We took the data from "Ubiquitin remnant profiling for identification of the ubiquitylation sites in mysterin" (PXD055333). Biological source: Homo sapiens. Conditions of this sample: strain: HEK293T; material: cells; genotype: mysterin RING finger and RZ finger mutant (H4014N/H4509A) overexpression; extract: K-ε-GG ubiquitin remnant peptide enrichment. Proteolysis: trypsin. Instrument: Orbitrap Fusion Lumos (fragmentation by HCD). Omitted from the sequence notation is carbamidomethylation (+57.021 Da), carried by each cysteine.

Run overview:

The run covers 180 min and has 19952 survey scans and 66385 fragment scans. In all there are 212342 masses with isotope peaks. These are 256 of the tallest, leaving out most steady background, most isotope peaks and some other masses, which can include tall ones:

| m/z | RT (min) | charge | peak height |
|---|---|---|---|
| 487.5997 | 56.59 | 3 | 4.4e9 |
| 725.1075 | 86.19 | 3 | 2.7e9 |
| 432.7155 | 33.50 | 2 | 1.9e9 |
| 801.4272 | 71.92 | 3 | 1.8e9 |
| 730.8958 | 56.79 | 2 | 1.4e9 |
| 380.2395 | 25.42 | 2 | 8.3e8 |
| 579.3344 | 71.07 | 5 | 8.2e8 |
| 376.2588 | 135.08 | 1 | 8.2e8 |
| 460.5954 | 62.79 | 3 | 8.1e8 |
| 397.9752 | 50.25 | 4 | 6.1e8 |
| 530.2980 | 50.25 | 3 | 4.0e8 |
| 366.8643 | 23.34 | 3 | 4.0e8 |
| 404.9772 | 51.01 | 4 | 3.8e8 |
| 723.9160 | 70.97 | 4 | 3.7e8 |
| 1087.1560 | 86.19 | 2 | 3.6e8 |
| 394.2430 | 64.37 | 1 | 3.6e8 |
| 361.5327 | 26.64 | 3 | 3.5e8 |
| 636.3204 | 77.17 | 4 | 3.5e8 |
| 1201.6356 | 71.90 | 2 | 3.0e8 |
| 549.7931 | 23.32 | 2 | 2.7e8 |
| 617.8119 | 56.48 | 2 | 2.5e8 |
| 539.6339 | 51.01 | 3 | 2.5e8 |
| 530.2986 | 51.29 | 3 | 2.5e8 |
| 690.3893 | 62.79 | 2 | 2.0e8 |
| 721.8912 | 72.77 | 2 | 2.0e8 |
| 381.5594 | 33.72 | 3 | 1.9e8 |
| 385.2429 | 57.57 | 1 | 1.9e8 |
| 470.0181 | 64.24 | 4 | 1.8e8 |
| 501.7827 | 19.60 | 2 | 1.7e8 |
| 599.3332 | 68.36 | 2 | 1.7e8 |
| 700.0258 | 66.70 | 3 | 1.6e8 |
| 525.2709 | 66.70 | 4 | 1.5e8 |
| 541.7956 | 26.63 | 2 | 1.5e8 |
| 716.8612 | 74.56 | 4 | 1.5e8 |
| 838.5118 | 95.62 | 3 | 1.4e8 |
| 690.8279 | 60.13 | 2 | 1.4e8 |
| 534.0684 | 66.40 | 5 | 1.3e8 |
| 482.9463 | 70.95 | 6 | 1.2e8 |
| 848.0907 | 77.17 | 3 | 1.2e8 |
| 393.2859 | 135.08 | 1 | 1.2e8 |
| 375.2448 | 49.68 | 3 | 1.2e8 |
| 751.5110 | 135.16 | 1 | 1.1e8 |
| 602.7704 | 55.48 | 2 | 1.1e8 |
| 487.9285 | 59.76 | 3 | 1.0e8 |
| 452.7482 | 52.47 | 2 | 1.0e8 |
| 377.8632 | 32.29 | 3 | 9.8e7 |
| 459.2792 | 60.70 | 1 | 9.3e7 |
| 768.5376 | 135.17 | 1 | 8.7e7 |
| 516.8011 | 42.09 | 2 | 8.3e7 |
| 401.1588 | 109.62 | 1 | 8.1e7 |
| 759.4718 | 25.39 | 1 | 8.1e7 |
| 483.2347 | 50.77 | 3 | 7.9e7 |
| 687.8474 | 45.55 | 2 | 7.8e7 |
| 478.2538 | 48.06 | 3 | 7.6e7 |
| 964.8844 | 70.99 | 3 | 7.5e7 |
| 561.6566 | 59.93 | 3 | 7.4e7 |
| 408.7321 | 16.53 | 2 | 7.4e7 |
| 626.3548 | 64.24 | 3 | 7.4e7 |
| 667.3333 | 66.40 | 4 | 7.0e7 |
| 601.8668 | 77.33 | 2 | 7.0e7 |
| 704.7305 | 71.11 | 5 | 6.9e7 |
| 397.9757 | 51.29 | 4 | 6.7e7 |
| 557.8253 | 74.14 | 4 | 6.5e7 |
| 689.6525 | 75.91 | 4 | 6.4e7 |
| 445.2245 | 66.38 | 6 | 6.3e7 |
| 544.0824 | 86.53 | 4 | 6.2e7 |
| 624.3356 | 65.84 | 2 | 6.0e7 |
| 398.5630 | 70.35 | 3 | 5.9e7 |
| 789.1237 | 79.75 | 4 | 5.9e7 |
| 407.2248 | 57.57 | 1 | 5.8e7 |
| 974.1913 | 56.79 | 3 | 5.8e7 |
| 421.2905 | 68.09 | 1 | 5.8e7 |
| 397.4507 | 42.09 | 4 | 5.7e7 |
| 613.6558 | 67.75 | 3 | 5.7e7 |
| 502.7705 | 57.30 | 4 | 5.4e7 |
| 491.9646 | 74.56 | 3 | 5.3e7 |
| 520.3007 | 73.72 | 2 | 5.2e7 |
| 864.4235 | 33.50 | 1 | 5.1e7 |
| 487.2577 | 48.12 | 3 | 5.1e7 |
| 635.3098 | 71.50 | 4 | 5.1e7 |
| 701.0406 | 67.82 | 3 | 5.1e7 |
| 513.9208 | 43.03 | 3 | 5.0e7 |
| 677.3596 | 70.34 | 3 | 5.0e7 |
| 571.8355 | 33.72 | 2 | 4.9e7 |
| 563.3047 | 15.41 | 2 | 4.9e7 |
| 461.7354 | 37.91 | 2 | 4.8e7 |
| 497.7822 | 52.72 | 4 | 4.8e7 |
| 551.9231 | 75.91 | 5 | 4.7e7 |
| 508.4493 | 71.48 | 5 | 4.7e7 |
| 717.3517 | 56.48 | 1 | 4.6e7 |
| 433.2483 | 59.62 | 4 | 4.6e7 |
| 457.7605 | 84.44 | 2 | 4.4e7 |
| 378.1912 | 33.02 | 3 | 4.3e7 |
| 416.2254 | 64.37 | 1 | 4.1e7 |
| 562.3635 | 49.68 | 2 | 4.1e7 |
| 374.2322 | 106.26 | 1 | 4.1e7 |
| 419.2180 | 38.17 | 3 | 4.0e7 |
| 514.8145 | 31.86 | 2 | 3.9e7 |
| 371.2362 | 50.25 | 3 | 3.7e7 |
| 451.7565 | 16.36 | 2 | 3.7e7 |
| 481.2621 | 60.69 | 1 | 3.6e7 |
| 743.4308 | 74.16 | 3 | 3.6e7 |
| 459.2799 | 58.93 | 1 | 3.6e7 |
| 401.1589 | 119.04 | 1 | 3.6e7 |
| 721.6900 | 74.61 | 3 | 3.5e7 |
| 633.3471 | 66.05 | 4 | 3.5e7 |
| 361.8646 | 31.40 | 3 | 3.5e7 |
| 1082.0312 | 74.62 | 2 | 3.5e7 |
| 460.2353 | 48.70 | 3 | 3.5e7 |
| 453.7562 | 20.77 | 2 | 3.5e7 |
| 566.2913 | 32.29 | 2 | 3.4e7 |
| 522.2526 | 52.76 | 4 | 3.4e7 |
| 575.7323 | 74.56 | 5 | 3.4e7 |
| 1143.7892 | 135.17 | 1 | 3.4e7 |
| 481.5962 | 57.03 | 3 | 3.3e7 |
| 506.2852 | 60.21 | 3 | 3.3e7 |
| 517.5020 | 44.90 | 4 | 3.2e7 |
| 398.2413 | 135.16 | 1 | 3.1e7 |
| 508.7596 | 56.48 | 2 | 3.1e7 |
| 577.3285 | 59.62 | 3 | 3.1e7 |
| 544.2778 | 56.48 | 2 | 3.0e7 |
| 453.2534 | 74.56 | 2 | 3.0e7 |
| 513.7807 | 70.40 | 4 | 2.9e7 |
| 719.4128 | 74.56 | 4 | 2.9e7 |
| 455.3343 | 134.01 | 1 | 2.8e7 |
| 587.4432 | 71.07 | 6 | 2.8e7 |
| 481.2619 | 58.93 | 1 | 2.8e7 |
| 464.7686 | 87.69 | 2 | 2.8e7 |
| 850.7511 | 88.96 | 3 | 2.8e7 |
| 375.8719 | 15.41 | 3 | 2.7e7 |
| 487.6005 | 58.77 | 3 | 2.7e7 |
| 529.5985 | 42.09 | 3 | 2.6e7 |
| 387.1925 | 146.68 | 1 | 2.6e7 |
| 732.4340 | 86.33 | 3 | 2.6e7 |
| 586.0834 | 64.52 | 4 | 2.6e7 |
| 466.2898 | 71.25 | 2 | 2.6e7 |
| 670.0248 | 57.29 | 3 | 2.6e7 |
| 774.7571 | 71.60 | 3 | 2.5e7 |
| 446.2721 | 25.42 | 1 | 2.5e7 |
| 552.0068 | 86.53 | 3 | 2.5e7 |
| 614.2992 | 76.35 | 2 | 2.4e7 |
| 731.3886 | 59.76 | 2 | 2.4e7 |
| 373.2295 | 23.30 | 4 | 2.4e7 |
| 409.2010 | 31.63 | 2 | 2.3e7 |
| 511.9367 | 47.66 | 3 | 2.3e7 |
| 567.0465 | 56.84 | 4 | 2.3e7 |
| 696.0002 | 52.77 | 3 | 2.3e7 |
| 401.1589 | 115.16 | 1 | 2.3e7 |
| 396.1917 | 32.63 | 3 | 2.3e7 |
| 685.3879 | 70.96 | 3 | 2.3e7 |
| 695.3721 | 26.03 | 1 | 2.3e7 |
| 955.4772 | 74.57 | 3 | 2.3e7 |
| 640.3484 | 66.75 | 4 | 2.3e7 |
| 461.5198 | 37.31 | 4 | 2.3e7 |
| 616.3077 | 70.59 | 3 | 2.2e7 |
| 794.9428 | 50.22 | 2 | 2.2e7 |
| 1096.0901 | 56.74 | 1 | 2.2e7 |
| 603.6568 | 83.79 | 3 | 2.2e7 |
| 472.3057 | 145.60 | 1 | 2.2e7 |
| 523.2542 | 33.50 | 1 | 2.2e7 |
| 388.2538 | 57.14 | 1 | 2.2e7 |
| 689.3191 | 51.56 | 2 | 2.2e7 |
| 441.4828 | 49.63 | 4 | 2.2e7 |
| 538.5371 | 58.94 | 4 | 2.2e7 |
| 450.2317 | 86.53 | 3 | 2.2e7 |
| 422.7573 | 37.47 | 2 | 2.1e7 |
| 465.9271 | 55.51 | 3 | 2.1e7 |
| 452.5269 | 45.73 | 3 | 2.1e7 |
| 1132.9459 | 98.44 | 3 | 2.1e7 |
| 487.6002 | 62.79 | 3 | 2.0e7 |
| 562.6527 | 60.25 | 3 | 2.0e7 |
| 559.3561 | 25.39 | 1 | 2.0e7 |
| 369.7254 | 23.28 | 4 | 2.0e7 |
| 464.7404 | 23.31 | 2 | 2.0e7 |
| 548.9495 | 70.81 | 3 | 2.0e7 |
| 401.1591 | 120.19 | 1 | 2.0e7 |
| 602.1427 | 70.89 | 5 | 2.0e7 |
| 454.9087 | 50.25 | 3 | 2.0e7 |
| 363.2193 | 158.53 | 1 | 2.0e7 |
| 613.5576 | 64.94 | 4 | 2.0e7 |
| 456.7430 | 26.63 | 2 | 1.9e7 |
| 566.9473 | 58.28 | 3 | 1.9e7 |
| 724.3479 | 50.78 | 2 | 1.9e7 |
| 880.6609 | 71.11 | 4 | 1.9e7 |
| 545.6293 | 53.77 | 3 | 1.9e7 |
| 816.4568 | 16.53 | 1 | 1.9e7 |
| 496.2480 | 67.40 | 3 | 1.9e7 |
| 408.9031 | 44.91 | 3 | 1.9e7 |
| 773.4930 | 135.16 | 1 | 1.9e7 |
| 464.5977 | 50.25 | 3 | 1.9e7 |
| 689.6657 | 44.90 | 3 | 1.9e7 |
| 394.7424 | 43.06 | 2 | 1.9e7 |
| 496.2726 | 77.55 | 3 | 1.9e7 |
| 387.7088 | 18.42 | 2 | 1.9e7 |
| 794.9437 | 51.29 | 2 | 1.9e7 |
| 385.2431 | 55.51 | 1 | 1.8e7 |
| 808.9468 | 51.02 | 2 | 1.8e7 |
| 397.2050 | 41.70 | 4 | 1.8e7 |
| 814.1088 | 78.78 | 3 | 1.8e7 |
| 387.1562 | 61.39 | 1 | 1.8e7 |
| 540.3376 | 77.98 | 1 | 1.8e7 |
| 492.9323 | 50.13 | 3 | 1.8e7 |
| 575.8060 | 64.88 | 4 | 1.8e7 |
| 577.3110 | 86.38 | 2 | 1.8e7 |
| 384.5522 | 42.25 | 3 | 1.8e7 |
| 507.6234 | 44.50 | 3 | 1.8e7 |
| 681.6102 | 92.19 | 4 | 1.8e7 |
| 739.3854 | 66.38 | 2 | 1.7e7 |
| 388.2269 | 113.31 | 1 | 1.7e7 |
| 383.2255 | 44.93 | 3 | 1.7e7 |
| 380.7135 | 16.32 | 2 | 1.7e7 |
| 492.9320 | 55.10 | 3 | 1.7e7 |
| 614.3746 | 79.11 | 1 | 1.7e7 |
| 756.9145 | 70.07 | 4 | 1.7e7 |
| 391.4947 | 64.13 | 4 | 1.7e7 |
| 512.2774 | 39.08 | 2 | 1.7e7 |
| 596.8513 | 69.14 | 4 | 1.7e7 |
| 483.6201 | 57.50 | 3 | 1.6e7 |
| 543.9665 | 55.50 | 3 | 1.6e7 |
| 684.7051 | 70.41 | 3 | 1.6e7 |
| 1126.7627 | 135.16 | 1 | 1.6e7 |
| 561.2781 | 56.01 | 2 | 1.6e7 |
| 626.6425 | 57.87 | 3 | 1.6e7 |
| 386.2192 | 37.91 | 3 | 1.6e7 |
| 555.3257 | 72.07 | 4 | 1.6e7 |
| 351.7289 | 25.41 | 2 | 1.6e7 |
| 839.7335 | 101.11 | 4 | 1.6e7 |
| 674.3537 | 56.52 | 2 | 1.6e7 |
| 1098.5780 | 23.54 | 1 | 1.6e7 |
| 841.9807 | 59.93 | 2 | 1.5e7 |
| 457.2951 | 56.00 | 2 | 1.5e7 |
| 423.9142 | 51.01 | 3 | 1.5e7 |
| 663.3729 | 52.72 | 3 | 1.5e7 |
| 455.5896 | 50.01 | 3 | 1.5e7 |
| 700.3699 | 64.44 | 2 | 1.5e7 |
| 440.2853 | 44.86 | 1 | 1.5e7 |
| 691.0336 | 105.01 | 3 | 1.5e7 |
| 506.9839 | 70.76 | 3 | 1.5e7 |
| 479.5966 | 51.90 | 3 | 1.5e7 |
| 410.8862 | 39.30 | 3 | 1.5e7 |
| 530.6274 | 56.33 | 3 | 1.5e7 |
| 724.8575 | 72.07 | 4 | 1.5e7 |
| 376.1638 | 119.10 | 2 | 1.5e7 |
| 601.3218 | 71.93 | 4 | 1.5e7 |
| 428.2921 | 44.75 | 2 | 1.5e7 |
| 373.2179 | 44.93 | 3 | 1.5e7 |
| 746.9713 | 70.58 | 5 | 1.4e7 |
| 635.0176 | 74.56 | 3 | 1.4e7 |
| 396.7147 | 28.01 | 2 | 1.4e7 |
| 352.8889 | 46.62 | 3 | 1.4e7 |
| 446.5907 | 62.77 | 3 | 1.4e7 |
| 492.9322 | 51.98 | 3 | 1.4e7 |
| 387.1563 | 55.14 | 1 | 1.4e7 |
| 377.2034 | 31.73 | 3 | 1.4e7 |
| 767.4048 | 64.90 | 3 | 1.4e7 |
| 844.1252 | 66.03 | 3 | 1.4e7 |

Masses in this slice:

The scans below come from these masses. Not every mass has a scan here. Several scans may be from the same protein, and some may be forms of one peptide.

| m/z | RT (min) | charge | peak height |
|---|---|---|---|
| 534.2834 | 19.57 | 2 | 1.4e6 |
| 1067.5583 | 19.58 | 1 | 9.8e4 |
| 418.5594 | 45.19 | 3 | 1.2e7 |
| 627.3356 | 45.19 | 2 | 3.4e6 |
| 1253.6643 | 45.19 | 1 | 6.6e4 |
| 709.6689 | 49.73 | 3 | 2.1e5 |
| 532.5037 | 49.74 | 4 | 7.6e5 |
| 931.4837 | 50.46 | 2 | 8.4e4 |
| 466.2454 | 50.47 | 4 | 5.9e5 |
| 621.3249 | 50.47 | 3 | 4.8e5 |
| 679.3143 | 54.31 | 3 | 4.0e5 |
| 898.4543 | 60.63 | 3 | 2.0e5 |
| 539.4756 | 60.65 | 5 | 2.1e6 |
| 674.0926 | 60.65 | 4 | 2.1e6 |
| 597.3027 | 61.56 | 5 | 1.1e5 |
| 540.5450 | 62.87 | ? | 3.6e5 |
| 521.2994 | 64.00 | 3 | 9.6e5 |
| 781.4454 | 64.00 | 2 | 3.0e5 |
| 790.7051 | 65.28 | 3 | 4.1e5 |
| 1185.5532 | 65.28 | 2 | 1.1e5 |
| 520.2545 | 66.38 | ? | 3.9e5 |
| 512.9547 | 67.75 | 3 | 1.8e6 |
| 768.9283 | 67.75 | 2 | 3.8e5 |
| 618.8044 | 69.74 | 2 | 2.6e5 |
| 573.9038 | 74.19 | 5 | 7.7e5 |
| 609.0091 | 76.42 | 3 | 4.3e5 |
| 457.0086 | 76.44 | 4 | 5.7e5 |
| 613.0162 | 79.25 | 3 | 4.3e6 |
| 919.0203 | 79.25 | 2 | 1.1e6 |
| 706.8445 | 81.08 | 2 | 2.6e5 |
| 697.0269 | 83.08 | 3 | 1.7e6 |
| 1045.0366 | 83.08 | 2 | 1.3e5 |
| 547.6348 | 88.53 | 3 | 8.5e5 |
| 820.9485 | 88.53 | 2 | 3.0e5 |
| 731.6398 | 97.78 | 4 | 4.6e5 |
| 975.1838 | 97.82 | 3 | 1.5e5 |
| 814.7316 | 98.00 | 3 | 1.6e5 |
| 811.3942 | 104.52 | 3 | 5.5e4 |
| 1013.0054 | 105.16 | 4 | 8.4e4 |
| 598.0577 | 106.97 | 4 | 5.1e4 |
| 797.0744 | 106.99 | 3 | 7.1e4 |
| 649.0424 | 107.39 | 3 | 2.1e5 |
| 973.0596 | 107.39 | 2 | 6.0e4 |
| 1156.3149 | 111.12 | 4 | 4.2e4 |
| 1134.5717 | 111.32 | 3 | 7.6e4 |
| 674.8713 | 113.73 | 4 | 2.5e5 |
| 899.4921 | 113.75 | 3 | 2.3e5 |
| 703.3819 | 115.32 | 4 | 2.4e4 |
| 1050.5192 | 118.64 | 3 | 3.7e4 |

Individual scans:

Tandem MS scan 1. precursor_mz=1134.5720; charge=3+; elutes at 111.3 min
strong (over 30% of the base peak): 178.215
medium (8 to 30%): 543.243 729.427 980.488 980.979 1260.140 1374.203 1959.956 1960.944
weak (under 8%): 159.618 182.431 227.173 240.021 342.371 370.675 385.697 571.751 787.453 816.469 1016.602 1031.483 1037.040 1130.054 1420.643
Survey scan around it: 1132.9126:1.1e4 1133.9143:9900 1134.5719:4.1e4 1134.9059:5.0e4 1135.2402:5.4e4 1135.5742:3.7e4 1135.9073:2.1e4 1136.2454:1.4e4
Shortlist:
1. DDIQALDIFLANLPEAK[GG]CSEEVSPMQLIK (prob. 60%)
Fragment assignments:
m/z 729.427: y6
m/z 816.469: y7
m/z 1959.956: y16
m/z 980.488: y16 2+
m/z 1037.040: y17 2+
m/z 543.243: b5
m/z 1960.944: y16 isotope

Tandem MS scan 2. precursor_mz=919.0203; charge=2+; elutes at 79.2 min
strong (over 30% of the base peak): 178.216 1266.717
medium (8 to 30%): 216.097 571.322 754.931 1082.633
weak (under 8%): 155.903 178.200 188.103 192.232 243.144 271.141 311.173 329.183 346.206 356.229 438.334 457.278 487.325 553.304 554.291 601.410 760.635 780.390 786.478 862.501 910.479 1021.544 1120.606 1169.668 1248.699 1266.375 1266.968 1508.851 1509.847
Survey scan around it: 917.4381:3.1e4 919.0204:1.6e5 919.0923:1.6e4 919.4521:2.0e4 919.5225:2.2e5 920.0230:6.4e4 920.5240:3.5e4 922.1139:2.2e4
Shortlist:
1. NTLK[GG]PSPQAWLQLVK (prob. 99%)
Fragment assignments:
m/z 487.325: y4
m/z 786.478: y6
m/z 1082.633: y9
m/z 1169.668: y10
m/z 1266.717: y11
m/z 1508.851: y12
m/z 754.931: y12 2+
m/z 216.097: b2
m/z 329.183: b3
m/z 571.322: b4
m/z 1248.699: y11-H2O
m/z 311.173: b3-H2O
m/z 553.304: b4-H2O
m/z 554.291: b4-NH3
m/z 188.103: a2
m/z 356.229: int LK[GG]
m/z 457.278: int TLK[GG]
m/z 1509.847: y12 isotope

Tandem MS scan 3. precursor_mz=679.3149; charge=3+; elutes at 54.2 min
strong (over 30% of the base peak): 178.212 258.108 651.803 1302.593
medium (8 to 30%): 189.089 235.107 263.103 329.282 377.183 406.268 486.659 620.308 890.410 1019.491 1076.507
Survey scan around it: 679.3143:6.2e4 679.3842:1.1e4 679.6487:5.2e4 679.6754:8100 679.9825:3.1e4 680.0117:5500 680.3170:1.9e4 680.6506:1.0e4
Shortlist:
1. AADFLSEPEGGPEM[Oxidation]AK[GG]EK (prob. 55%)
Fragment assignments:
m/z 1019.491: y8
m/z 1076.507: y9
m/z 1302.593: y11
m/z 651.803: y11 2+
m/z 258.108: b3
m/z 235.107: int DF-CO
m/z 263.103: int DF

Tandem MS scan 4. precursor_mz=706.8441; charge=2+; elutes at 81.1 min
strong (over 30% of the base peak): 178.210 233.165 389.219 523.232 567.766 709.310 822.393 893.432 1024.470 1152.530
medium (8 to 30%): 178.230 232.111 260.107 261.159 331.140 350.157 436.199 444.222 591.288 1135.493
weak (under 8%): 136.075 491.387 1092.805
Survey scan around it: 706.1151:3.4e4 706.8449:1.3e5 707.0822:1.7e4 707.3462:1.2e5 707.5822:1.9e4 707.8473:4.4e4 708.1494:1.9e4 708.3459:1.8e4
Shortlist:
1. FLQMALWSCTR (prob. 99%)
Fragment assignments:
m/z 436.199: y3
m/z 523.232: y4
m/z 709.310: y5
m/z 822.393: y6
m/z 893.432: y7
m/z 1024.470: y8
m/z 1152.530: y9
m/z 261.159: b2
m/z 389.219: b3
m/z 1135.493: y9-NH3
m/z 567.766: y9-H2O 2+
m/z 233.165: a2
m/z 232.111: int QM-CO
m/z 260.107: int QM

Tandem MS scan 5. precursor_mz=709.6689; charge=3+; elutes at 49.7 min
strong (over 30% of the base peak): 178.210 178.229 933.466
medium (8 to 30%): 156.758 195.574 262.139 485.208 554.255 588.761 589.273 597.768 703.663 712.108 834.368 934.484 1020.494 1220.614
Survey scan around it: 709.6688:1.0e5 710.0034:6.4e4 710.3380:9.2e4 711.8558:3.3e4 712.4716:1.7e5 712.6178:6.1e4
Shortlist:
1. HCEHTK[GG]SLSPFNDVVDK (prob. 90%)
Fragment assignments:
m/z 262.139: y2
m/z 933.466: y8
m/z 1020.494: y9
m/z 1220.614: y11
m/z 554.255: b8 2+
m/z 597.768: b9 2+
m/z 834.368: b13 2+
m/z 588.761: b9-H2O 2+
m/z 703.663: precursor-H2O 3+

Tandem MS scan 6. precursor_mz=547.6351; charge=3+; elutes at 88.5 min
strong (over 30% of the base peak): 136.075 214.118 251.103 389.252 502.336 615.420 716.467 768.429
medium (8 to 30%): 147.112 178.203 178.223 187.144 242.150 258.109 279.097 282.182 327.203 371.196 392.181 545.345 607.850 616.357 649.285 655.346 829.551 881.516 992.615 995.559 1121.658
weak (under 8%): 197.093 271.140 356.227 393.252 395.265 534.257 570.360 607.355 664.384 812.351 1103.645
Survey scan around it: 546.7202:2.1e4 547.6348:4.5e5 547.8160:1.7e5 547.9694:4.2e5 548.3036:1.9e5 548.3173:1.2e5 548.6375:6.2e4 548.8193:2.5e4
Shortlist:
1. DYIQEYLTLLK[GG]K (prob. 98%)
Fragment assignments:
m/z 147.112: y1
m/z 389.252: y2
m/z 502.336: y3
m/z 615.420: y4
m/z 716.467: y5
m/z 829.551: y6
m/z 992.615: y7
m/z 1121.658: y8
m/z 279.097: b2
m/z 392.181: b3
m/z 649.285: b5
m/z 812.351: b6
m/z 1103.645: y8-H2O
m/z 616.357: y9-H2O 2+
m/z 251.103: a2
m/z 242.150: int IQ
m/z 258.109: int QE
m/z 356.227: int LK[GG]
m/z 371.196: int IQE
m/z 534.257: int YIQE
m/z 570.360: int TLLK[GG]
m/z 136.075: Imm-Y

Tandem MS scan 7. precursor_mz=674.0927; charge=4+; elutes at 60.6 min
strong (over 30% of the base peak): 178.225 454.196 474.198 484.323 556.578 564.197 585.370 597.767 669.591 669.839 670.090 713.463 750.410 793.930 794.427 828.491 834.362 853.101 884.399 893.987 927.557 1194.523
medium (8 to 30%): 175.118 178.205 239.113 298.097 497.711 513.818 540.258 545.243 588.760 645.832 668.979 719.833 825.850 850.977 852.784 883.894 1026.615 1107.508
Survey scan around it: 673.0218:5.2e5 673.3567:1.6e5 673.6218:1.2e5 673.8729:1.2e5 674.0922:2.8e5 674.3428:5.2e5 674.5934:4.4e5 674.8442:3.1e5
Compared with scan 5, the neutral mass is about 566.36 Da heavier. Shared peaks include that scan's b9 2+ and b13 2+. Shifted by that mass: that scan's y2 to 828.491 (y7 here).
Shortlist:
1. HCEHTK[GG]SLSPFNDVVDKTPVIR (prob. 99%)
Fragment assignments:
m/z 175.118: y1
m/z 484.323: y4
m/z 585.370: y5
m/z 713.463: y6
m/z 828.491: y7
m/z 927.557: y8
m/z 1026.615: y9
m/z 513.818: y9 2+
m/z 750.410: y13 2+
m/z 793.930: y14 2+
m/z 893.987: y16 2+
m/z 298.097: b2
m/z 564.197: b4
m/z 454.196: b6 2+
m/z 497.711: b7 2+
m/z 1107.508: b8
m/z 1194.523: b9
m/z 597.767: b9 2+
m/z 719.833: b11 2+
m/z 834.362: b13 2+
m/z 556.578: b13 3+
m/z 883.894: b14 2+
m/z 545.243: b8-H2O 2+
m/z 588.760: b9-H2O 2+
m/z 825.850: b13-NH3 2+
m/z 669.591: precursor-H2O 4+
m/z 669.839: precursor-NH3 4+
m/z 239.113: int HT
m/z 474.198: int PFND
m/z 670.090: precursor-NH3 4+ isotope
m/z 794.427: y14 2+ isotope
m/z 884.399: b14 2+ isotope

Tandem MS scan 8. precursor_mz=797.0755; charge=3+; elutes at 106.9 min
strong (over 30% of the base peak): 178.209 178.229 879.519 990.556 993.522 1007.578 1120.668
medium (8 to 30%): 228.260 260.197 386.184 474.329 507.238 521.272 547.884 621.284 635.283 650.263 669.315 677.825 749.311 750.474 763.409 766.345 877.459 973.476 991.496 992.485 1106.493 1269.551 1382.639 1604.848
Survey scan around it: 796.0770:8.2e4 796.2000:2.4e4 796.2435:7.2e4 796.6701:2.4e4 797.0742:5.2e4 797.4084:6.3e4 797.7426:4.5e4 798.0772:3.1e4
Shortlist:
1. YSFHDVK[GG]DYIQEYLTLLK (prob. 99%)
Fragment assignments:
m/z 260.197: y2
m/z 474.329: y4
m/z 750.474: y6
m/z 879.519: y7
m/z 1007.578: y8
m/z 1120.668: y9
m/z 650.263: b5
m/z 1106.493: b8
m/z 1269.551: b9
m/z 635.283: b9 2+
m/z 1382.639: b10
m/z 990.556: y8-NH3

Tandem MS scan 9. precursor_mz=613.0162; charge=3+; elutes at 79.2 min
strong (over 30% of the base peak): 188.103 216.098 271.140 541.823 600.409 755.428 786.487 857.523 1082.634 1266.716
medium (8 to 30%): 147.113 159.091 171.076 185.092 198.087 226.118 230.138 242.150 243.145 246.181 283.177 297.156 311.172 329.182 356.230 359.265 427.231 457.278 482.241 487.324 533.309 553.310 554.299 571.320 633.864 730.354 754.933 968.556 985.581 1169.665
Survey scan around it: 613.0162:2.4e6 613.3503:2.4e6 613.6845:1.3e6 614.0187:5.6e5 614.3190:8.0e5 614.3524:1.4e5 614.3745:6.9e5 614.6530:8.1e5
The same neutral mass as scan 2, in a different charge state and at about the same time. Shared peaks include that scan's b3, b4, y4, y6, y9, y10, y11 and y12 2+.
Shortlist:
1. NTLK[GG]PSPQAWLQLVK (prob. 99%)
Fragment assignments:
m/z 147.113: y1
m/z 246.181: y2
m/z 359.265: y3
m/z 487.324: y4
m/z 600.409: y5
m/z 786.487: y6
m/z 857.523: y7
m/z 985.581: y8
m/z 1082.634: y9
m/z 541.823: y9 2+
m/z 1169.665: y10
m/z 1266.716: y11
m/z 633.864: y11 2+
m/z 754.933: y12 2+
m/z 216.098: b2
m/z 329.182: b3
m/z 571.320: b4
m/z 968.556: y8-NH3
m/z 533.309: y9-NH3 2+
m/z 198.087: b2-H2O
m/z 311.172: b3-H2O
m/z 553.310: b4-H2O
m/z 554.299: b4-NH3
m/z 188.103: a2
m/z 185.092: int PS
m/z 226.118: int PQ
m/z 242.150: int LQ
m/z 297.156: int PQA
m/z 356.230: int LK[GG]
m/z 427.231: int K[GG]PS
m/z 457.278: int TLK[GG]
m/z 159.091: Imm-W
m/z 755.428: y12 2+ isotope

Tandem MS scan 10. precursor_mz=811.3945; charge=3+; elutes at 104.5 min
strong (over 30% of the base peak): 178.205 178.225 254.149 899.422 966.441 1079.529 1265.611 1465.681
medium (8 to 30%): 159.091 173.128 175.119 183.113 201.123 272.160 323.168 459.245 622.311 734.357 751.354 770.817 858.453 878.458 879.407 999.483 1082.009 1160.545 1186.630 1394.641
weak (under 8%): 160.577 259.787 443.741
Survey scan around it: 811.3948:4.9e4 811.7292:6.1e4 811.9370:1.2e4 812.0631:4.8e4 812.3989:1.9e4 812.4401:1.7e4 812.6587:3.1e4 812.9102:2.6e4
Shortlist:
1. LSAYSLGGFAAEWLSQEYFHR (prob. 99%)
Fragment assignments:
m/z 175.119: y1
m/z 459.245: y3
m/z 622.311: y4
m/z 751.354: y5
m/z 879.407: y6
m/z 966.441: y7
m/z 1079.529: y8
m/z 1265.611: y9
m/z 1394.641: y10
m/z 1465.681: y11
m/z 899.422: y15 2+
m/z 999.483: y17 2+
m/z 201.123: b2
m/z 272.160: b3
m/z 183.113: b2-H2O
m/z 254.149: b3-H2O
m/z 173.128: a2
m/z 159.091: Imm-W

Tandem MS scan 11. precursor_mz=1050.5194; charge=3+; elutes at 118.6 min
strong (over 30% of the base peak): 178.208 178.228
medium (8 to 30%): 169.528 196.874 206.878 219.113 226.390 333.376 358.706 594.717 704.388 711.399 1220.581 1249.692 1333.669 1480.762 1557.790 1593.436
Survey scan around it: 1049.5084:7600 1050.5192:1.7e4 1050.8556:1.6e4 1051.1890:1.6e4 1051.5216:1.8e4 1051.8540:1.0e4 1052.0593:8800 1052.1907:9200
Shortlist:
1. AFITEDK[GG]TELYMLFINCLEDSILEK (prob. 60%)
Fragment assignments:
m/z 704.388: y6
m/z 1220.581: y10
m/z 1333.669: y11
m/z 1480.762: y12
m/z 219.113: b2

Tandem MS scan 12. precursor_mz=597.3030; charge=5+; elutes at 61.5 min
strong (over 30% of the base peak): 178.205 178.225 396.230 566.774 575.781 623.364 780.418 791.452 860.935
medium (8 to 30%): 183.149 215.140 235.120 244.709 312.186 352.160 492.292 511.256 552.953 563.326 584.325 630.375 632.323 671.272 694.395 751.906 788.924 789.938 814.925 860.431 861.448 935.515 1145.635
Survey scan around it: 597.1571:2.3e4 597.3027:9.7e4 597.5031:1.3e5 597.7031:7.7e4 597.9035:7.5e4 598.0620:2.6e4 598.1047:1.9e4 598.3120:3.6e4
Shortlist: no peptide assigned

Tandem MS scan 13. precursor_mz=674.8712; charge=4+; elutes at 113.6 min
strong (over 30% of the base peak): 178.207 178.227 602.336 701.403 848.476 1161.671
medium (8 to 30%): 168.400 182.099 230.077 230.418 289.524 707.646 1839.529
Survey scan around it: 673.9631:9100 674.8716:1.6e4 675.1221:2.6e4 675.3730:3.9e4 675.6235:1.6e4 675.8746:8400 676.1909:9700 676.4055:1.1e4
Shortlist:
1. DNAPPEKEVIESLLSLLFVQK[GG]GR (prob. 60%)
Fragment assignments:
m/z 602.336: y4
m/z 701.403: y5
m/z 848.476: y6
m/z 1161.671: y9
m/z 230.077: b2

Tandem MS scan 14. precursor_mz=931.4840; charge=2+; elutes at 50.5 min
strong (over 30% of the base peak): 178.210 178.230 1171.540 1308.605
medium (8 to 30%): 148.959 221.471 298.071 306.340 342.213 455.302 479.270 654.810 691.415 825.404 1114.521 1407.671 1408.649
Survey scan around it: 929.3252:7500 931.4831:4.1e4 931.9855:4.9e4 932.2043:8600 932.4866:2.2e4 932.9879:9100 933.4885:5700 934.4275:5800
Shortlist:
1. LVK[GG]VHGGTTADMIYSR (prob. 90%)
Fragment assignments:
m/z 1114.521: y10
m/z 1171.540: y11
m/z 1308.605: y12
m/z 654.810: y12 2+
m/z 1407.671: y13
m/z 825.404: y14 2+
m/z 455.302: b3
m/z 691.415: b5
m/z 342.213: int VK[GG]
m/z 479.270: int K[GG]VH

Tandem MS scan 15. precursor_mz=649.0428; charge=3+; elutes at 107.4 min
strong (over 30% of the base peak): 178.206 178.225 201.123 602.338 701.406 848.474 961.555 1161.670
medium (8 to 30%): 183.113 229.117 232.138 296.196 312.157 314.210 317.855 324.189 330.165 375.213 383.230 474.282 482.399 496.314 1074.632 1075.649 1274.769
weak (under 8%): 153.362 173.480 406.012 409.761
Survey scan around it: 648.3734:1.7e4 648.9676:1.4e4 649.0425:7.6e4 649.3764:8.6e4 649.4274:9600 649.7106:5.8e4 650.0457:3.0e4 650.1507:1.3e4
Shortlist:
1. EVIESLLSLLFVQK[GG]GR (prob. 99%)
Fragment assignments:
m/z 232.138: y2
m/z 474.282: y3
m/z 602.338: y4
m/z 701.406: y5
m/z 848.474: y6
m/z 961.555: y7
m/z 1074.632: y8
m/z 1161.670: y9
m/z 1274.769: y10
m/z 229.117: b2
m/z 324.189: b3-H2O
m/z 201.123: a2
m/z 314.210: a3
m/z 312.157: int IES-H2O
m/z 330.165: int IES

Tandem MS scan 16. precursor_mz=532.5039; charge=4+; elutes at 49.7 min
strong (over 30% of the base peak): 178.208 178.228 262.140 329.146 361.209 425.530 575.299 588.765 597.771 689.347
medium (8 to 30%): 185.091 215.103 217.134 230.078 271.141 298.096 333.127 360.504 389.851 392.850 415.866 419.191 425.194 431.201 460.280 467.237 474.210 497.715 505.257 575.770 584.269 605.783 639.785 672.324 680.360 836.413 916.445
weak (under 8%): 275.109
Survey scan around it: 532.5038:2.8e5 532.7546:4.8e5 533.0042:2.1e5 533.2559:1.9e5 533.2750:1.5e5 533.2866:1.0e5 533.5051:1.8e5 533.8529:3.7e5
Relative to scan 7, the neutral mass is about 566.36 Da lighter. Recurring here: that scan's b2, b7 2+ and b9 2+. Moved by the same mass, divided by the ion's charge: that scan's y7 to 262.140 (y2 here), y8 to 361.209 (y3 here), y13 2+ to 467.237 (y8 2+ here).
Shortlist:
1. HCEHTK[GG]SLSPFNDVVDK (prob. 99%)
Fragment assignments:
m/z 262.140: y2
m/z 361.209: y3
m/z 460.280: y4
m/z 575.299: y5
m/z 689.347: y6
m/z 836.413: y7
m/z 467.237: y8 2+
m/z 298.096: b2
m/z 333.127: b5 2+
m/z 497.715: b7 2+
m/z 597.771: b9 2+
m/z 431.201: b10 3+
m/z 672.324: y6-NH3
m/z 916.445: y8-NH3
m/z 588.765: b9-H2O 2+
m/z 185.091: int SP
m/z 215.103: int DV
m/z 230.078: int ND
m/z 329.146: int NDV

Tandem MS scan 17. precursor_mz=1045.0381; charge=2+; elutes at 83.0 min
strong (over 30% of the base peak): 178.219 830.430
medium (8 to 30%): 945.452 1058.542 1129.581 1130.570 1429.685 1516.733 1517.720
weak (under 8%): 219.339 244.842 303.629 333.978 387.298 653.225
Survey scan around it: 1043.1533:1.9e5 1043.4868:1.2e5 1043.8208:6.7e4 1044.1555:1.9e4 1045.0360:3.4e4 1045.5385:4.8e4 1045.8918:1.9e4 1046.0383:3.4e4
Shortlist:
1. VGFVGISNWALDPAK[GG]MNR (prob. 90%)
Fragment assignments:
m/z 830.430: y6
m/z 945.452: y7
m/z 1058.542: y8
m/z 1129.581: y9
m/z 1429.685: y11
m/z 1516.733: y12

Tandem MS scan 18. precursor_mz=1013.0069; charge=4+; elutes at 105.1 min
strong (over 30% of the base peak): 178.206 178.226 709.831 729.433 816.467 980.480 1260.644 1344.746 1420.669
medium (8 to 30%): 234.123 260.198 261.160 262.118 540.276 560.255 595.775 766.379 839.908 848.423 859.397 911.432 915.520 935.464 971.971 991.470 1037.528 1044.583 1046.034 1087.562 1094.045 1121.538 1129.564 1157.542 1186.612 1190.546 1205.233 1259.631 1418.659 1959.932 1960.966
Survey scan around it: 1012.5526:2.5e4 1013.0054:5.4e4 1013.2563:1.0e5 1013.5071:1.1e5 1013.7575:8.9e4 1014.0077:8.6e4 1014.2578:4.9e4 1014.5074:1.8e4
Shortlist: unassigned

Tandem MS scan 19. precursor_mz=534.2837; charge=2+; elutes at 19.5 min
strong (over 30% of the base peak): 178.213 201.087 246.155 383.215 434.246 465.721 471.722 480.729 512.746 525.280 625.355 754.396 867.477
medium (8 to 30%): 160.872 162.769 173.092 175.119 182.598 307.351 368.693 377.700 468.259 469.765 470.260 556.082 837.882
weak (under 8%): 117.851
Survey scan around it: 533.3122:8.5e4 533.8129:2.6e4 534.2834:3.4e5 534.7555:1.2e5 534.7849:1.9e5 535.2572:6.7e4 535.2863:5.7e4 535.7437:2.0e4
Shortlist:
1. EAIEK[GG]HAR (prob. 99%)
Fragment assignments:
m/z 175.119: y1
m/z 246.155: y2
m/z 383.215: y3
m/z 625.355: y4
m/z 754.396: y5
m/z 377.700: y5 2+
m/z 867.477: y6
m/z 434.246: y6 2+
m/z 469.765: y7 2+
m/z 201.087: b2
m/z 368.693: y5-H2O 2+
m/z 173.092: a2
m/z 525.280: precursor-H2O 2+

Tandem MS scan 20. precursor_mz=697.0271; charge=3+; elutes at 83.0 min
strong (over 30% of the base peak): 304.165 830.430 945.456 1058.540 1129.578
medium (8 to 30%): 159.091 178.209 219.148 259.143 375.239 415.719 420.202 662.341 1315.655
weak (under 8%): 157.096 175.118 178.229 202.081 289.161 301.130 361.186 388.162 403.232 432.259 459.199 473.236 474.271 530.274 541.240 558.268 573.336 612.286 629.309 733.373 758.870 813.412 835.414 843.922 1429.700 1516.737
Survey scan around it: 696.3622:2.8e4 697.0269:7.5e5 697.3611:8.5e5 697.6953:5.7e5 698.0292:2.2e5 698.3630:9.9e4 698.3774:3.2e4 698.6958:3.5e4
Same neutral mass as scan 17, at another charge and at about the same time. Recurring here: that scan's y6, y7, y8, y9, y11 and y12.
Shortlist:
1. VGFVGISNWALDPAK[GG]MNR (prob. 99%)
Fragment assignments:
m/z 175.118: y1
m/z 289.161: y2
m/z 420.202: y3
m/z 662.341: y4
m/z 733.373: y5
m/z 830.430: y6
m/z 415.719: y6 2+
m/z 945.456: y7
m/z 473.236: y7 2+
m/z 1058.540: y8
m/z 1129.578: y9
m/z 1315.655: y10
m/z 1429.700: y11
m/z 1516.737: y12
m/z 758.870: y12 2+
m/z 843.922: y14 2+
m/z 157.096: b2
m/z 304.165: b3
m/z 403.232: b4
m/z 573.336: b6
m/z 835.414: y14-NH3 2+
m/z 375.239: a4
m/z 202.081: int SN
m/z 301.130: int NW
m/z 361.186: int GFVG
m/z 388.162: int SNW
m/z 459.199: int SNWA
m/z 159.091: Imm-W

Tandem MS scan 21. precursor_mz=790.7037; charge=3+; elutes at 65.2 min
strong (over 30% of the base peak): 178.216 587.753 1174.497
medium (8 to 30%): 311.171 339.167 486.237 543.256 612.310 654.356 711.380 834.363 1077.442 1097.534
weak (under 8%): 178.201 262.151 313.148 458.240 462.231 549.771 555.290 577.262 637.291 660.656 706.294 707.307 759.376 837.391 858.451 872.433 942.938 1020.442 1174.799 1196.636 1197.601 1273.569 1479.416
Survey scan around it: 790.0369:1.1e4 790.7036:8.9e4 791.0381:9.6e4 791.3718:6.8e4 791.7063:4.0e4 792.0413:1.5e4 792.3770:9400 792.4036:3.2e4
Shortlist:
1. [Gln->pyro-Glu]-QNIFGPSQK[GG]VPGGEQEDAESR (prob. 99%)
Fragment assignments:
m/z 262.151: y2
m/z 462.231: y4
m/z 577.262: y5
m/z 706.294: y6
m/z 834.363: y7
m/z 1077.442: y10
m/z 1174.497: y11
m/z 587.753: y11 2+
m/z 1273.569: y12
m/z 637.291: y12 2+
m/z 942.938: y17 2+
m/z 339.167: b3
m/z 486.237: b4
m/z 543.256: b5
m/z 1097.534: b9
m/z 837.391: b8-H2O
m/z 311.171: a3
m/z 458.240: a4
m/z 555.290: int PSQK[GG]
m/z 654.356: int PSQK[GG]V

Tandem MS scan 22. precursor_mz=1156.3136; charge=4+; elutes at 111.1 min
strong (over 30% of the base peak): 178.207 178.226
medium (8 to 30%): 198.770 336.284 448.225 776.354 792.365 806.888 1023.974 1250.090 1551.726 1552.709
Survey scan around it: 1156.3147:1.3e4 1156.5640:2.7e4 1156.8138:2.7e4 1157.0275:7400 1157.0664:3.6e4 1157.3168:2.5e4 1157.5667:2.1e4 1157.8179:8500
Shortlist:
1. NYVALQILQQTFFEGDQQPEIIFGSGFPK[GG]DQEYTQLCR (prob. 60%)
Fragment assignments:
m/z 1551.726: y11
m/z 776.354: y11 2+
m/z 1023.974: y16 2+
m/z 1250.090: y20 2+
m/z 448.225: b4

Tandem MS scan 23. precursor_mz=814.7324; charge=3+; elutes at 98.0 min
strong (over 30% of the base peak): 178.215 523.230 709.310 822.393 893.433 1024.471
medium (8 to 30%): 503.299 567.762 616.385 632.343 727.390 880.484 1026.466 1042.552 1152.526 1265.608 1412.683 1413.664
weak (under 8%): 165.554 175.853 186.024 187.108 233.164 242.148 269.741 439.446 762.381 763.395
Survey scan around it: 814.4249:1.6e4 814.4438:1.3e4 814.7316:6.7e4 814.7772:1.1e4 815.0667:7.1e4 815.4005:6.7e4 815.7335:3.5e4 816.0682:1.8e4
Against scan 4, the neutral mass is about 1029.50 Da heavier. Shared peaks include scan 4's y4, y5, y6, y7, y8 and y9.
Shortlist:
1. VSTEEELK[GG]FLQMALWSCTR (prob. 99%)
Fragment assignments:
m/z 523.230: y4
m/z 709.310: y5
m/z 822.393: y6
m/z 893.433: y7
m/z 1024.471: y8
m/z 1152.526: y9
m/z 1265.608: y10
m/z 1412.683: y11
m/z 187.108: b2
m/z 567.762: y9-H2O 2+
m/z 242.148: int LQ
m/z 503.299: int LK[GG]F
m/z 616.385: int LK[GG]FL
m/z 632.343: int ELK[GG]F

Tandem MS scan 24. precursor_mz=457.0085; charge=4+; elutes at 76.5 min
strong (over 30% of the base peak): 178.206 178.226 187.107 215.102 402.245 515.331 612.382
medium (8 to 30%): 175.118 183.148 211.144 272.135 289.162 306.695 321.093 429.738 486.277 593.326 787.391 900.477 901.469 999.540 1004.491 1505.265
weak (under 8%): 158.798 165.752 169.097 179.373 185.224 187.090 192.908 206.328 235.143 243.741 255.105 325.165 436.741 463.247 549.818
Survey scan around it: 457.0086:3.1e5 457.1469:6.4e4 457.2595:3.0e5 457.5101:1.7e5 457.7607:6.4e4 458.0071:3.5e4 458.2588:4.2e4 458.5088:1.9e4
Shortlist:
1. DVVYK[GG]HFPIPLINR (prob. 90%)
Fragment assignments:
m/z 175.118: y1
m/z 289.162: y2
m/z 402.245: y3
m/z 515.331: y4
m/z 612.382: y5
m/z 306.695: y5 2+
m/z 215.102: b2
m/z 272.135: y2-NH3
m/z 187.107: a2
m/z 183.148: int PI-CO
m/z 211.144: int PI

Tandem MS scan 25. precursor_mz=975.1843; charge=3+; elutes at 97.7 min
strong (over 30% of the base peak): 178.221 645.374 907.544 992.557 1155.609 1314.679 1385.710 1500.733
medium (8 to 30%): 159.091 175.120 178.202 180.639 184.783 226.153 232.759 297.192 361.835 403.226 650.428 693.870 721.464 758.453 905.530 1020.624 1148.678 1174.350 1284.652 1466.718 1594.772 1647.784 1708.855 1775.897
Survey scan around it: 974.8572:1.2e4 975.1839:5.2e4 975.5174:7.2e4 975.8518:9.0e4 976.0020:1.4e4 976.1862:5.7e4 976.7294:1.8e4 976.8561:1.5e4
Shortlist:
1. APKPTLLWLQQFDTEYSFLK[GG]EVR (prob. 99%)
Fragment assignments:
m/z 175.120: y1
m/z 403.226: y3
m/z 645.374: y4
m/z 758.453: y5
m/z 905.530: y6
m/z 992.557: y7
m/z 1155.609: y8
m/z 1284.652: y9
m/z 1385.710: y10
m/z 1500.733: y11
m/z 1647.784: y12
m/z 297.192: b3
m/z 721.464: b7
m/z 907.544: b8
m/z 1020.624: b9
m/z 1148.678: b10
m/z 650.428: int PKPTLL
m/z 159.091: Imm-W

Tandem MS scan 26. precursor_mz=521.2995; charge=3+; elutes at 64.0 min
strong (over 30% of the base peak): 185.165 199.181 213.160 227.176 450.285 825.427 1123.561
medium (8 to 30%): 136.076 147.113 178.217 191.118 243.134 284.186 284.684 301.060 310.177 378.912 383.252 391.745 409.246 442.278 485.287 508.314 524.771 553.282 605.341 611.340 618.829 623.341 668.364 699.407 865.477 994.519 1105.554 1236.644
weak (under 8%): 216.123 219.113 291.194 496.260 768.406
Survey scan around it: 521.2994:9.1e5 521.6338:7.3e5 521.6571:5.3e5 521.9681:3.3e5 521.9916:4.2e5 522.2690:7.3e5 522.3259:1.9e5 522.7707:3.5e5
Shortlist:
1. LIVIEEK[GG]DVVYK (prob. 99%)
Fragment assignments:
m/z 147.113: y1
m/z 310.177: y2
m/z 409.246: y3
m/z 508.314: y4
m/z 623.341: y5
m/z 865.477: y6
m/z 994.519: y7
m/z 1123.561: y8
m/z 1236.644: y9
m/z 618.829: y9 2+
m/z 668.364: y10 2+
m/z 227.176: b2
m/z 1105.554: y8-H2O
m/z 553.282: y8-H2O 2+
m/z 199.181: a2
m/z 185.165: int IV-CO
m/z 213.160: int IV
m/z 243.134: int IE
m/z 136.076: Imm-Y

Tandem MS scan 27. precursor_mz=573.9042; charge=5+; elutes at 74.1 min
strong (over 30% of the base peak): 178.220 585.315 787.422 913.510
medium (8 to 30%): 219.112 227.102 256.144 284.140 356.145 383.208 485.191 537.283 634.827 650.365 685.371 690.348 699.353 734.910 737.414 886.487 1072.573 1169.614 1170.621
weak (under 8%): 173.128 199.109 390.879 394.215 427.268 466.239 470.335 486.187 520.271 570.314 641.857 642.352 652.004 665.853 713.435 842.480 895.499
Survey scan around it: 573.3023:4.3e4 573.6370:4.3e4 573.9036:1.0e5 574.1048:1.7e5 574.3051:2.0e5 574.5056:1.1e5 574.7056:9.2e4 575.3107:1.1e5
Shortlist:
1. KLK[GG]AASEAPEEEVSLPWVHLAYQR (prob. 50%)
2. K[GG]LKAASEAPEEEVSLPWVHLAYQR (prob. 50%)
Fragment assignments (first sequence):
m/z 466.239: y3
m/z 537.283: y4
m/z 650.365: y5
m/z 787.422: y6
m/z 394.215: y6 2+
m/z 886.487: y7
m/z 1072.573: y8
m/z 1169.614: y9
m/z 585.315: y9 2+
m/z 641.857: y10 2+
m/z 685.371: y11 2+
m/z 734.910: y12 2+
m/z 713.435: b6
m/z 842.480: b7
m/z 913.510: b8
m/z 570.314: b10 2+
m/z 634.827: b11 2+
m/z 699.353: b12 2+
m/z 895.499: b8-H2O
m/z 690.348: b12-H2O 2+
m/z 199.109: int PE-CO
m/z 227.102: int PE
m/z 256.144: int PW-CO
m/z 284.140: int PW
m/z 356.145: int PEE
m/z 383.208: int PWV
m/z 427.268: int LK[GG]A
m/z 485.191: int PEEE
m/z 520.271: int PWVH
m/z 1170.621: y9 isotope

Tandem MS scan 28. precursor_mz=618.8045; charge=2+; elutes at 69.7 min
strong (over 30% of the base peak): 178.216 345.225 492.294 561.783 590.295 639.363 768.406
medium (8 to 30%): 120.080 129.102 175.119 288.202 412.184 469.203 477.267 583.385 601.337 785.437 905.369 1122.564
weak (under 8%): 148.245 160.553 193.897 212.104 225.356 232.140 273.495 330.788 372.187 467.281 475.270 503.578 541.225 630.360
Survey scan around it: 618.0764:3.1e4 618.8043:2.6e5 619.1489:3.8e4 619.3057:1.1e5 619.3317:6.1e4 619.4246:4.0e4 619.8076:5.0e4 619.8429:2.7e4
Shortlist:
1. [Gln->pyro-Glu]-QDK[GG]EFFGLR (prob. 99%)
Fragment assignments:
m/z 175.119: y1
m/z 288.202: y2
m/z 345.225: y3
m/z 492.294: y4
m/z 639.363: y5
m/z 768.406: y6
m/z 469.203: b3
m/z 475.270: y4-NH3
m/z 372.187: int K[GG]E
m/z 120.080: Imm-F

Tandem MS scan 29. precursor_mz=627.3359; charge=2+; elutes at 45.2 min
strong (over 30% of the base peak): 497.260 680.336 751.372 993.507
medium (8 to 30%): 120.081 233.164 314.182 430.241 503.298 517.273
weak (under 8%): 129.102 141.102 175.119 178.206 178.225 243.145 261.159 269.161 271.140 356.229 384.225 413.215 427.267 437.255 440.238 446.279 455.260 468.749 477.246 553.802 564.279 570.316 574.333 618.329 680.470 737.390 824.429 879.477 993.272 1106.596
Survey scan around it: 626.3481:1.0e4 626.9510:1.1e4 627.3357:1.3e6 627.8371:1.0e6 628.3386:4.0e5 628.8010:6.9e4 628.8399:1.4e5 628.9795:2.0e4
Shortlist:
1. FLK[GG]AYSPASR (prob. 99%)
Fragment assignments:
m/z 175.119: y1
m/z 430.241: y4
m/z 517.273: y5
m/z 680.336: y6
m/z 751.372: y7
m/z 993.507: y8
m/z 497.260: y8 2+
m/z 1106.596: y9
m/z 553.802: y9 2+
m/z 261.159: b2
m/z 503.298: b3
m/z 574.333: b4
m/z 824.429: b6
m/z 413.215: y4-NH3
m/z 233.164: a2
m/z 618.329: precursor-H2O 2+
m/z 314.182: int K[GG]A
m/z 356.229: int LK[GG]
m/z 427.267: int LK[GG]A
m/z 477.246: int K[GG]AY
m/z 564.279: int K[GG]AYS
m/z 120.081: Imm-F

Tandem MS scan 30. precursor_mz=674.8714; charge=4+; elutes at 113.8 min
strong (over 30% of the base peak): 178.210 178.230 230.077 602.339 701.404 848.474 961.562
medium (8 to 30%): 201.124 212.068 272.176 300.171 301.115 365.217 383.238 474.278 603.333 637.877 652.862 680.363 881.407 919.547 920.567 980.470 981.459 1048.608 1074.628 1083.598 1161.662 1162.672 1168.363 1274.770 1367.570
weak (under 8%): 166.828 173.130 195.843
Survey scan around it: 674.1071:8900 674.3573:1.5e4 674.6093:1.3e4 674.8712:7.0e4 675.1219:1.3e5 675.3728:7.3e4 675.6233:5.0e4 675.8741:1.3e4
Compared with scan 15, this peptide measures about 751.35 Da heavier. Shared peaks include scan 15's y3, y4, y5, y6, y7, y8, y9 and y10. Moved by the same mass: scan 15's b2 to 980.470 (b9 here).
Shortlist:
1. DNAPPEKEVIESLLSLLFVQK[GG]GR (prob. 99%)
Fragment assignments:
m/z 474.278: y3
m/z 602.339: y4
m/z 701.404: y5
m/z 848.474: y6
m/z 961.562: y7
m/z 1074.628: y8
m/z 1161.662: y9
m/z 1274.770: y10
m/z 637.877: y10 2+
m/z 230.077: b2
m/z 301.115: b3
m/z 881.407: b8
m/z 980.470: b9
m/z 212.068: b2-H2O
m/z 173.130: int SL-CO
m/z 201.124: int SL
m/z 680.363: int PPEKEV
m/z 1162.672: y9 isotope

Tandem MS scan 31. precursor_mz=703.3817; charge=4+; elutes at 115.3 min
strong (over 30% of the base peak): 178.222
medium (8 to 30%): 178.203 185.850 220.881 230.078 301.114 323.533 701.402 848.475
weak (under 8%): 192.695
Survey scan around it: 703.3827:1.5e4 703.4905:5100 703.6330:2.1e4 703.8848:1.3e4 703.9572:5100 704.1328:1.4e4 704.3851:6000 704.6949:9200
Shortlist:
1. DNAPPEK[GG]EVIESLLSLLFVQK[GG]GR (prob. 30%)
Fragment assignments:
m/z 701.402: y5
m/z 848.475: y6
m/z 230.078: b2
m/z 301.114: b3

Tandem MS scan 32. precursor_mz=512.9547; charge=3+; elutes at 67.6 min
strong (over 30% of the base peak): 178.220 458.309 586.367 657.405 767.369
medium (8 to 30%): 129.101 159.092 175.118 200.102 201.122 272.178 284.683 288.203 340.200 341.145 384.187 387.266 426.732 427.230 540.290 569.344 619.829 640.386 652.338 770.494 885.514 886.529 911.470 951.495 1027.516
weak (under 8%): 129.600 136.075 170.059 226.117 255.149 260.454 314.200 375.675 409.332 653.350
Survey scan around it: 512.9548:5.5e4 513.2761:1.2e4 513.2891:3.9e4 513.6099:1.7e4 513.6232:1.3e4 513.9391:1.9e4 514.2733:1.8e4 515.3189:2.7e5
Shortlist:
1. K[GG]PSPQDIAQAVLR (prob. 99%)
Fragment assignments:
m/z 175.118: y1
m/z 288.203: y2
m/z 458.309: y4
m/z 586.367: y5
m/z 657.405: y6
m/z 770.494: y7
m/z 885.514: y8
m/z 340.200: b2
m/z 427.230: b3
m/z 652.338: b5
m/z 767.369: b6
m/z 384.187: b6 2+
m/z 951.495: b8
m/z 569.344: y5-NH3
m/z 375.675: b6-NH3 2+
m/z 200.102: int AQ
m/z 226.117: int PQ
m/z 341.145: int PQD

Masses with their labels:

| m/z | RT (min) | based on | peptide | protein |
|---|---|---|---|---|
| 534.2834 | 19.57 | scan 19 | EAIEK[GG]HAR | RNF213 |
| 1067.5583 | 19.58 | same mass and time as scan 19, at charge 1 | EAIEK[GG]HAR | RNF213 |
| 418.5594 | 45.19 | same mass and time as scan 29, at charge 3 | FLK[GG]AYSPASR | RNF213 |
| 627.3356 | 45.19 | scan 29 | FLK[GG]AYSPASR | RNF213 |
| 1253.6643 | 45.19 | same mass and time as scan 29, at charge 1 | FLK[GG]AYSPASR | RNF213 |
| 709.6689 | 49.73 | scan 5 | HCEHTK[GG]SLSPFNDVVDK | RNF213 |
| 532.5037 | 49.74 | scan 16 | HCEHTK[GG]SLSPFNDVVDK | RNF213 |
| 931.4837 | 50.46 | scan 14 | LVK[GG]VHGGTTADMIYSR | RNF213 |
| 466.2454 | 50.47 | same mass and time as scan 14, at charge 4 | LVK[GG]VHGGTTADMIYSR | RNF213 |
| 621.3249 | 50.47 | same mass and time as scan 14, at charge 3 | LVK[GG]VHGGTTADMIYSR | RNF213 |
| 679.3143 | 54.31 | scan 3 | AADFLSEPEGGPEM[Oxidation]AK[GG]EK (uncertain) | RNF213, if the peptide is right |
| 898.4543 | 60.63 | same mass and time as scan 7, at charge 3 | HCEHTK[GG]SLSPFNDVVDKTPVIR | RNF213 |
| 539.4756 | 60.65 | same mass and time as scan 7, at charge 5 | HCEHTK[GG]SLSPFNDVVDKTPVIR | RNF213 |
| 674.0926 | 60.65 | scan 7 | HCEHTK[GG]SLSPFNDVVDKTPVIR | RNF213 |
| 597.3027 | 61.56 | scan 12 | unassigned | - |
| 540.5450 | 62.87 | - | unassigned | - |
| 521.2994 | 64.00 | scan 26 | LIVIEEK[GG]DVVYK | RNF213 |
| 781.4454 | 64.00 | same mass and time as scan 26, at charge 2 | LIVIEEK[GG]DVVYK | RNF213 |
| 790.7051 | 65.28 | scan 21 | [Gln->pyro-Glu]-QNIFGPSQK[GG]VPGGEQEDAESR | RNF213 |
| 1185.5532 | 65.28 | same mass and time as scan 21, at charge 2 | [Gln->pyro-Glu]-QNIFGPSQK[GG]VPGGEQEDAESR | RNF213 |
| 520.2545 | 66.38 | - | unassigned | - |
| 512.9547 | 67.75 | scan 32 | K[GG]PSPQDIAQAVLR | RNF213 |
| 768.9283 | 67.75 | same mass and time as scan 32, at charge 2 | K[GG]PSPQDIAQAVLR | RNF213 |
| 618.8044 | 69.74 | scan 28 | [Gln->pyro-Glu]-QDK[GG]EFFGLR | RNF213 |
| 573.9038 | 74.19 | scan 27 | KLK[GG]AASEAPEEEVSLPWVHLAYQR (site uncertain) | RNF213 |
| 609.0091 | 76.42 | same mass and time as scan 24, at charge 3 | DVVYK[GG]HFPIPLINR | RNF213 |
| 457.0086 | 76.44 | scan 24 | DVVYK[GG]HFPIPLINR | RNF213 |
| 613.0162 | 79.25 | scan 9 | NTLK[GG]PSPQAWLQLVK | RNF213 |
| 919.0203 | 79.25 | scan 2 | NTLK[GG]PSPQAWLQLVK | RNF213 |
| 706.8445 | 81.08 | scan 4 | FLQMALWSCTR | RNF213 |
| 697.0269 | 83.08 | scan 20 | VGFVGISNWALDPAK[GG]MNR | RNF213 |
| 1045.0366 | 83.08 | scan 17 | VGFVGISNWALDPAK[GG]MNR | RNF213 |
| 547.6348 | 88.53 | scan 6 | DYIQEYLTLLK[GG]K | RNF213 |
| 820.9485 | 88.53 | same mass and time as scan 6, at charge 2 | DYIQEYLTLLK[GG]K | RNF213 |
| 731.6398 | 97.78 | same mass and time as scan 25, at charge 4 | APKPTLLWLQQFDTEYSFLK[GG]EVR | RNF213 |
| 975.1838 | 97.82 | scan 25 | APKPTLLWLQQFDTEYSFLK[GG]EVR | RNF213 |
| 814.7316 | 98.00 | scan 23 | VSTEEELK[GG]FLQMALWSCTR | RNF213 |
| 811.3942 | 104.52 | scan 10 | LSAYSLGGFAAEWLSQEYFHR | RNF213 |
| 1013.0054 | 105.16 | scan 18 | unassigned | - |
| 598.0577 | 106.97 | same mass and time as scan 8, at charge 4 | YSFHDVK[GG]DYIQEYLTLLK | RNF213 |
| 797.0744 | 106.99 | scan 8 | YSFHDVK[GG]DYIQEYLTLLK | RNF213 |
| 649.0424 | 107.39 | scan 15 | EVIESLLSLLFVQK[GG]GR | RNF213 |
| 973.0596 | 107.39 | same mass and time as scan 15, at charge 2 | EVIESLLSLLFVQK[GG]GR | RNF213 |
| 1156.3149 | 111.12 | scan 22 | NYVALQILQQTFFEGDQQPEIIFGSGFPK[GG]DQEYTQLCR (uncertain) | RNF213, if the peptide is right |
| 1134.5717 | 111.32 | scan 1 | DDIQALDIFLANLPEAK[GG]CSEEVSPMQLIK (uncertain) | RNF213, if the peptide is right |
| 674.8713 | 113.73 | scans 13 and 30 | DNAPPEKEVIESLLSLLFVQK[GG]GR | RNF213 |
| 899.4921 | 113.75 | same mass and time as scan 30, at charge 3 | DNAPPEKEVIESLLSLLFVQK[GG]GR | RNF213 |
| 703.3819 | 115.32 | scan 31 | DNAPPEK[GG]EVIESLLSLLFVQK[GG]GR (only a guess) | RNF213, if the peptide is right |
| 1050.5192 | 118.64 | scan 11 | AFITEDK[GG]TELYMLFINCLEDSILEK (uncertain) | RNF213, if the peptide is right |

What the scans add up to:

- Scans 2, 4, 5, 6, 7, 8, 9, 10, 14, 15, 16, 17, 19, 20, 21, 23, 24, 25, 26, 27, 28, 29, 30 and 32: 21 peptides of E3 ubiquitin-protein ligase RNF213 (RNF213, Q63HN8). These scans cover residues 2448-2463, 2879-2896, 2946-2954, 2973-2985, 3020-3040, 3148-3168, 3270-3290, 3341-3363, 3778-3820, 3873-3887, 4053-4060, 4080-4102, 4110-4131, 4141-4159 and 4204-4213 of its 5207 residues. Scans 1, 3, 11, 13, 22 and 31 may belong here too.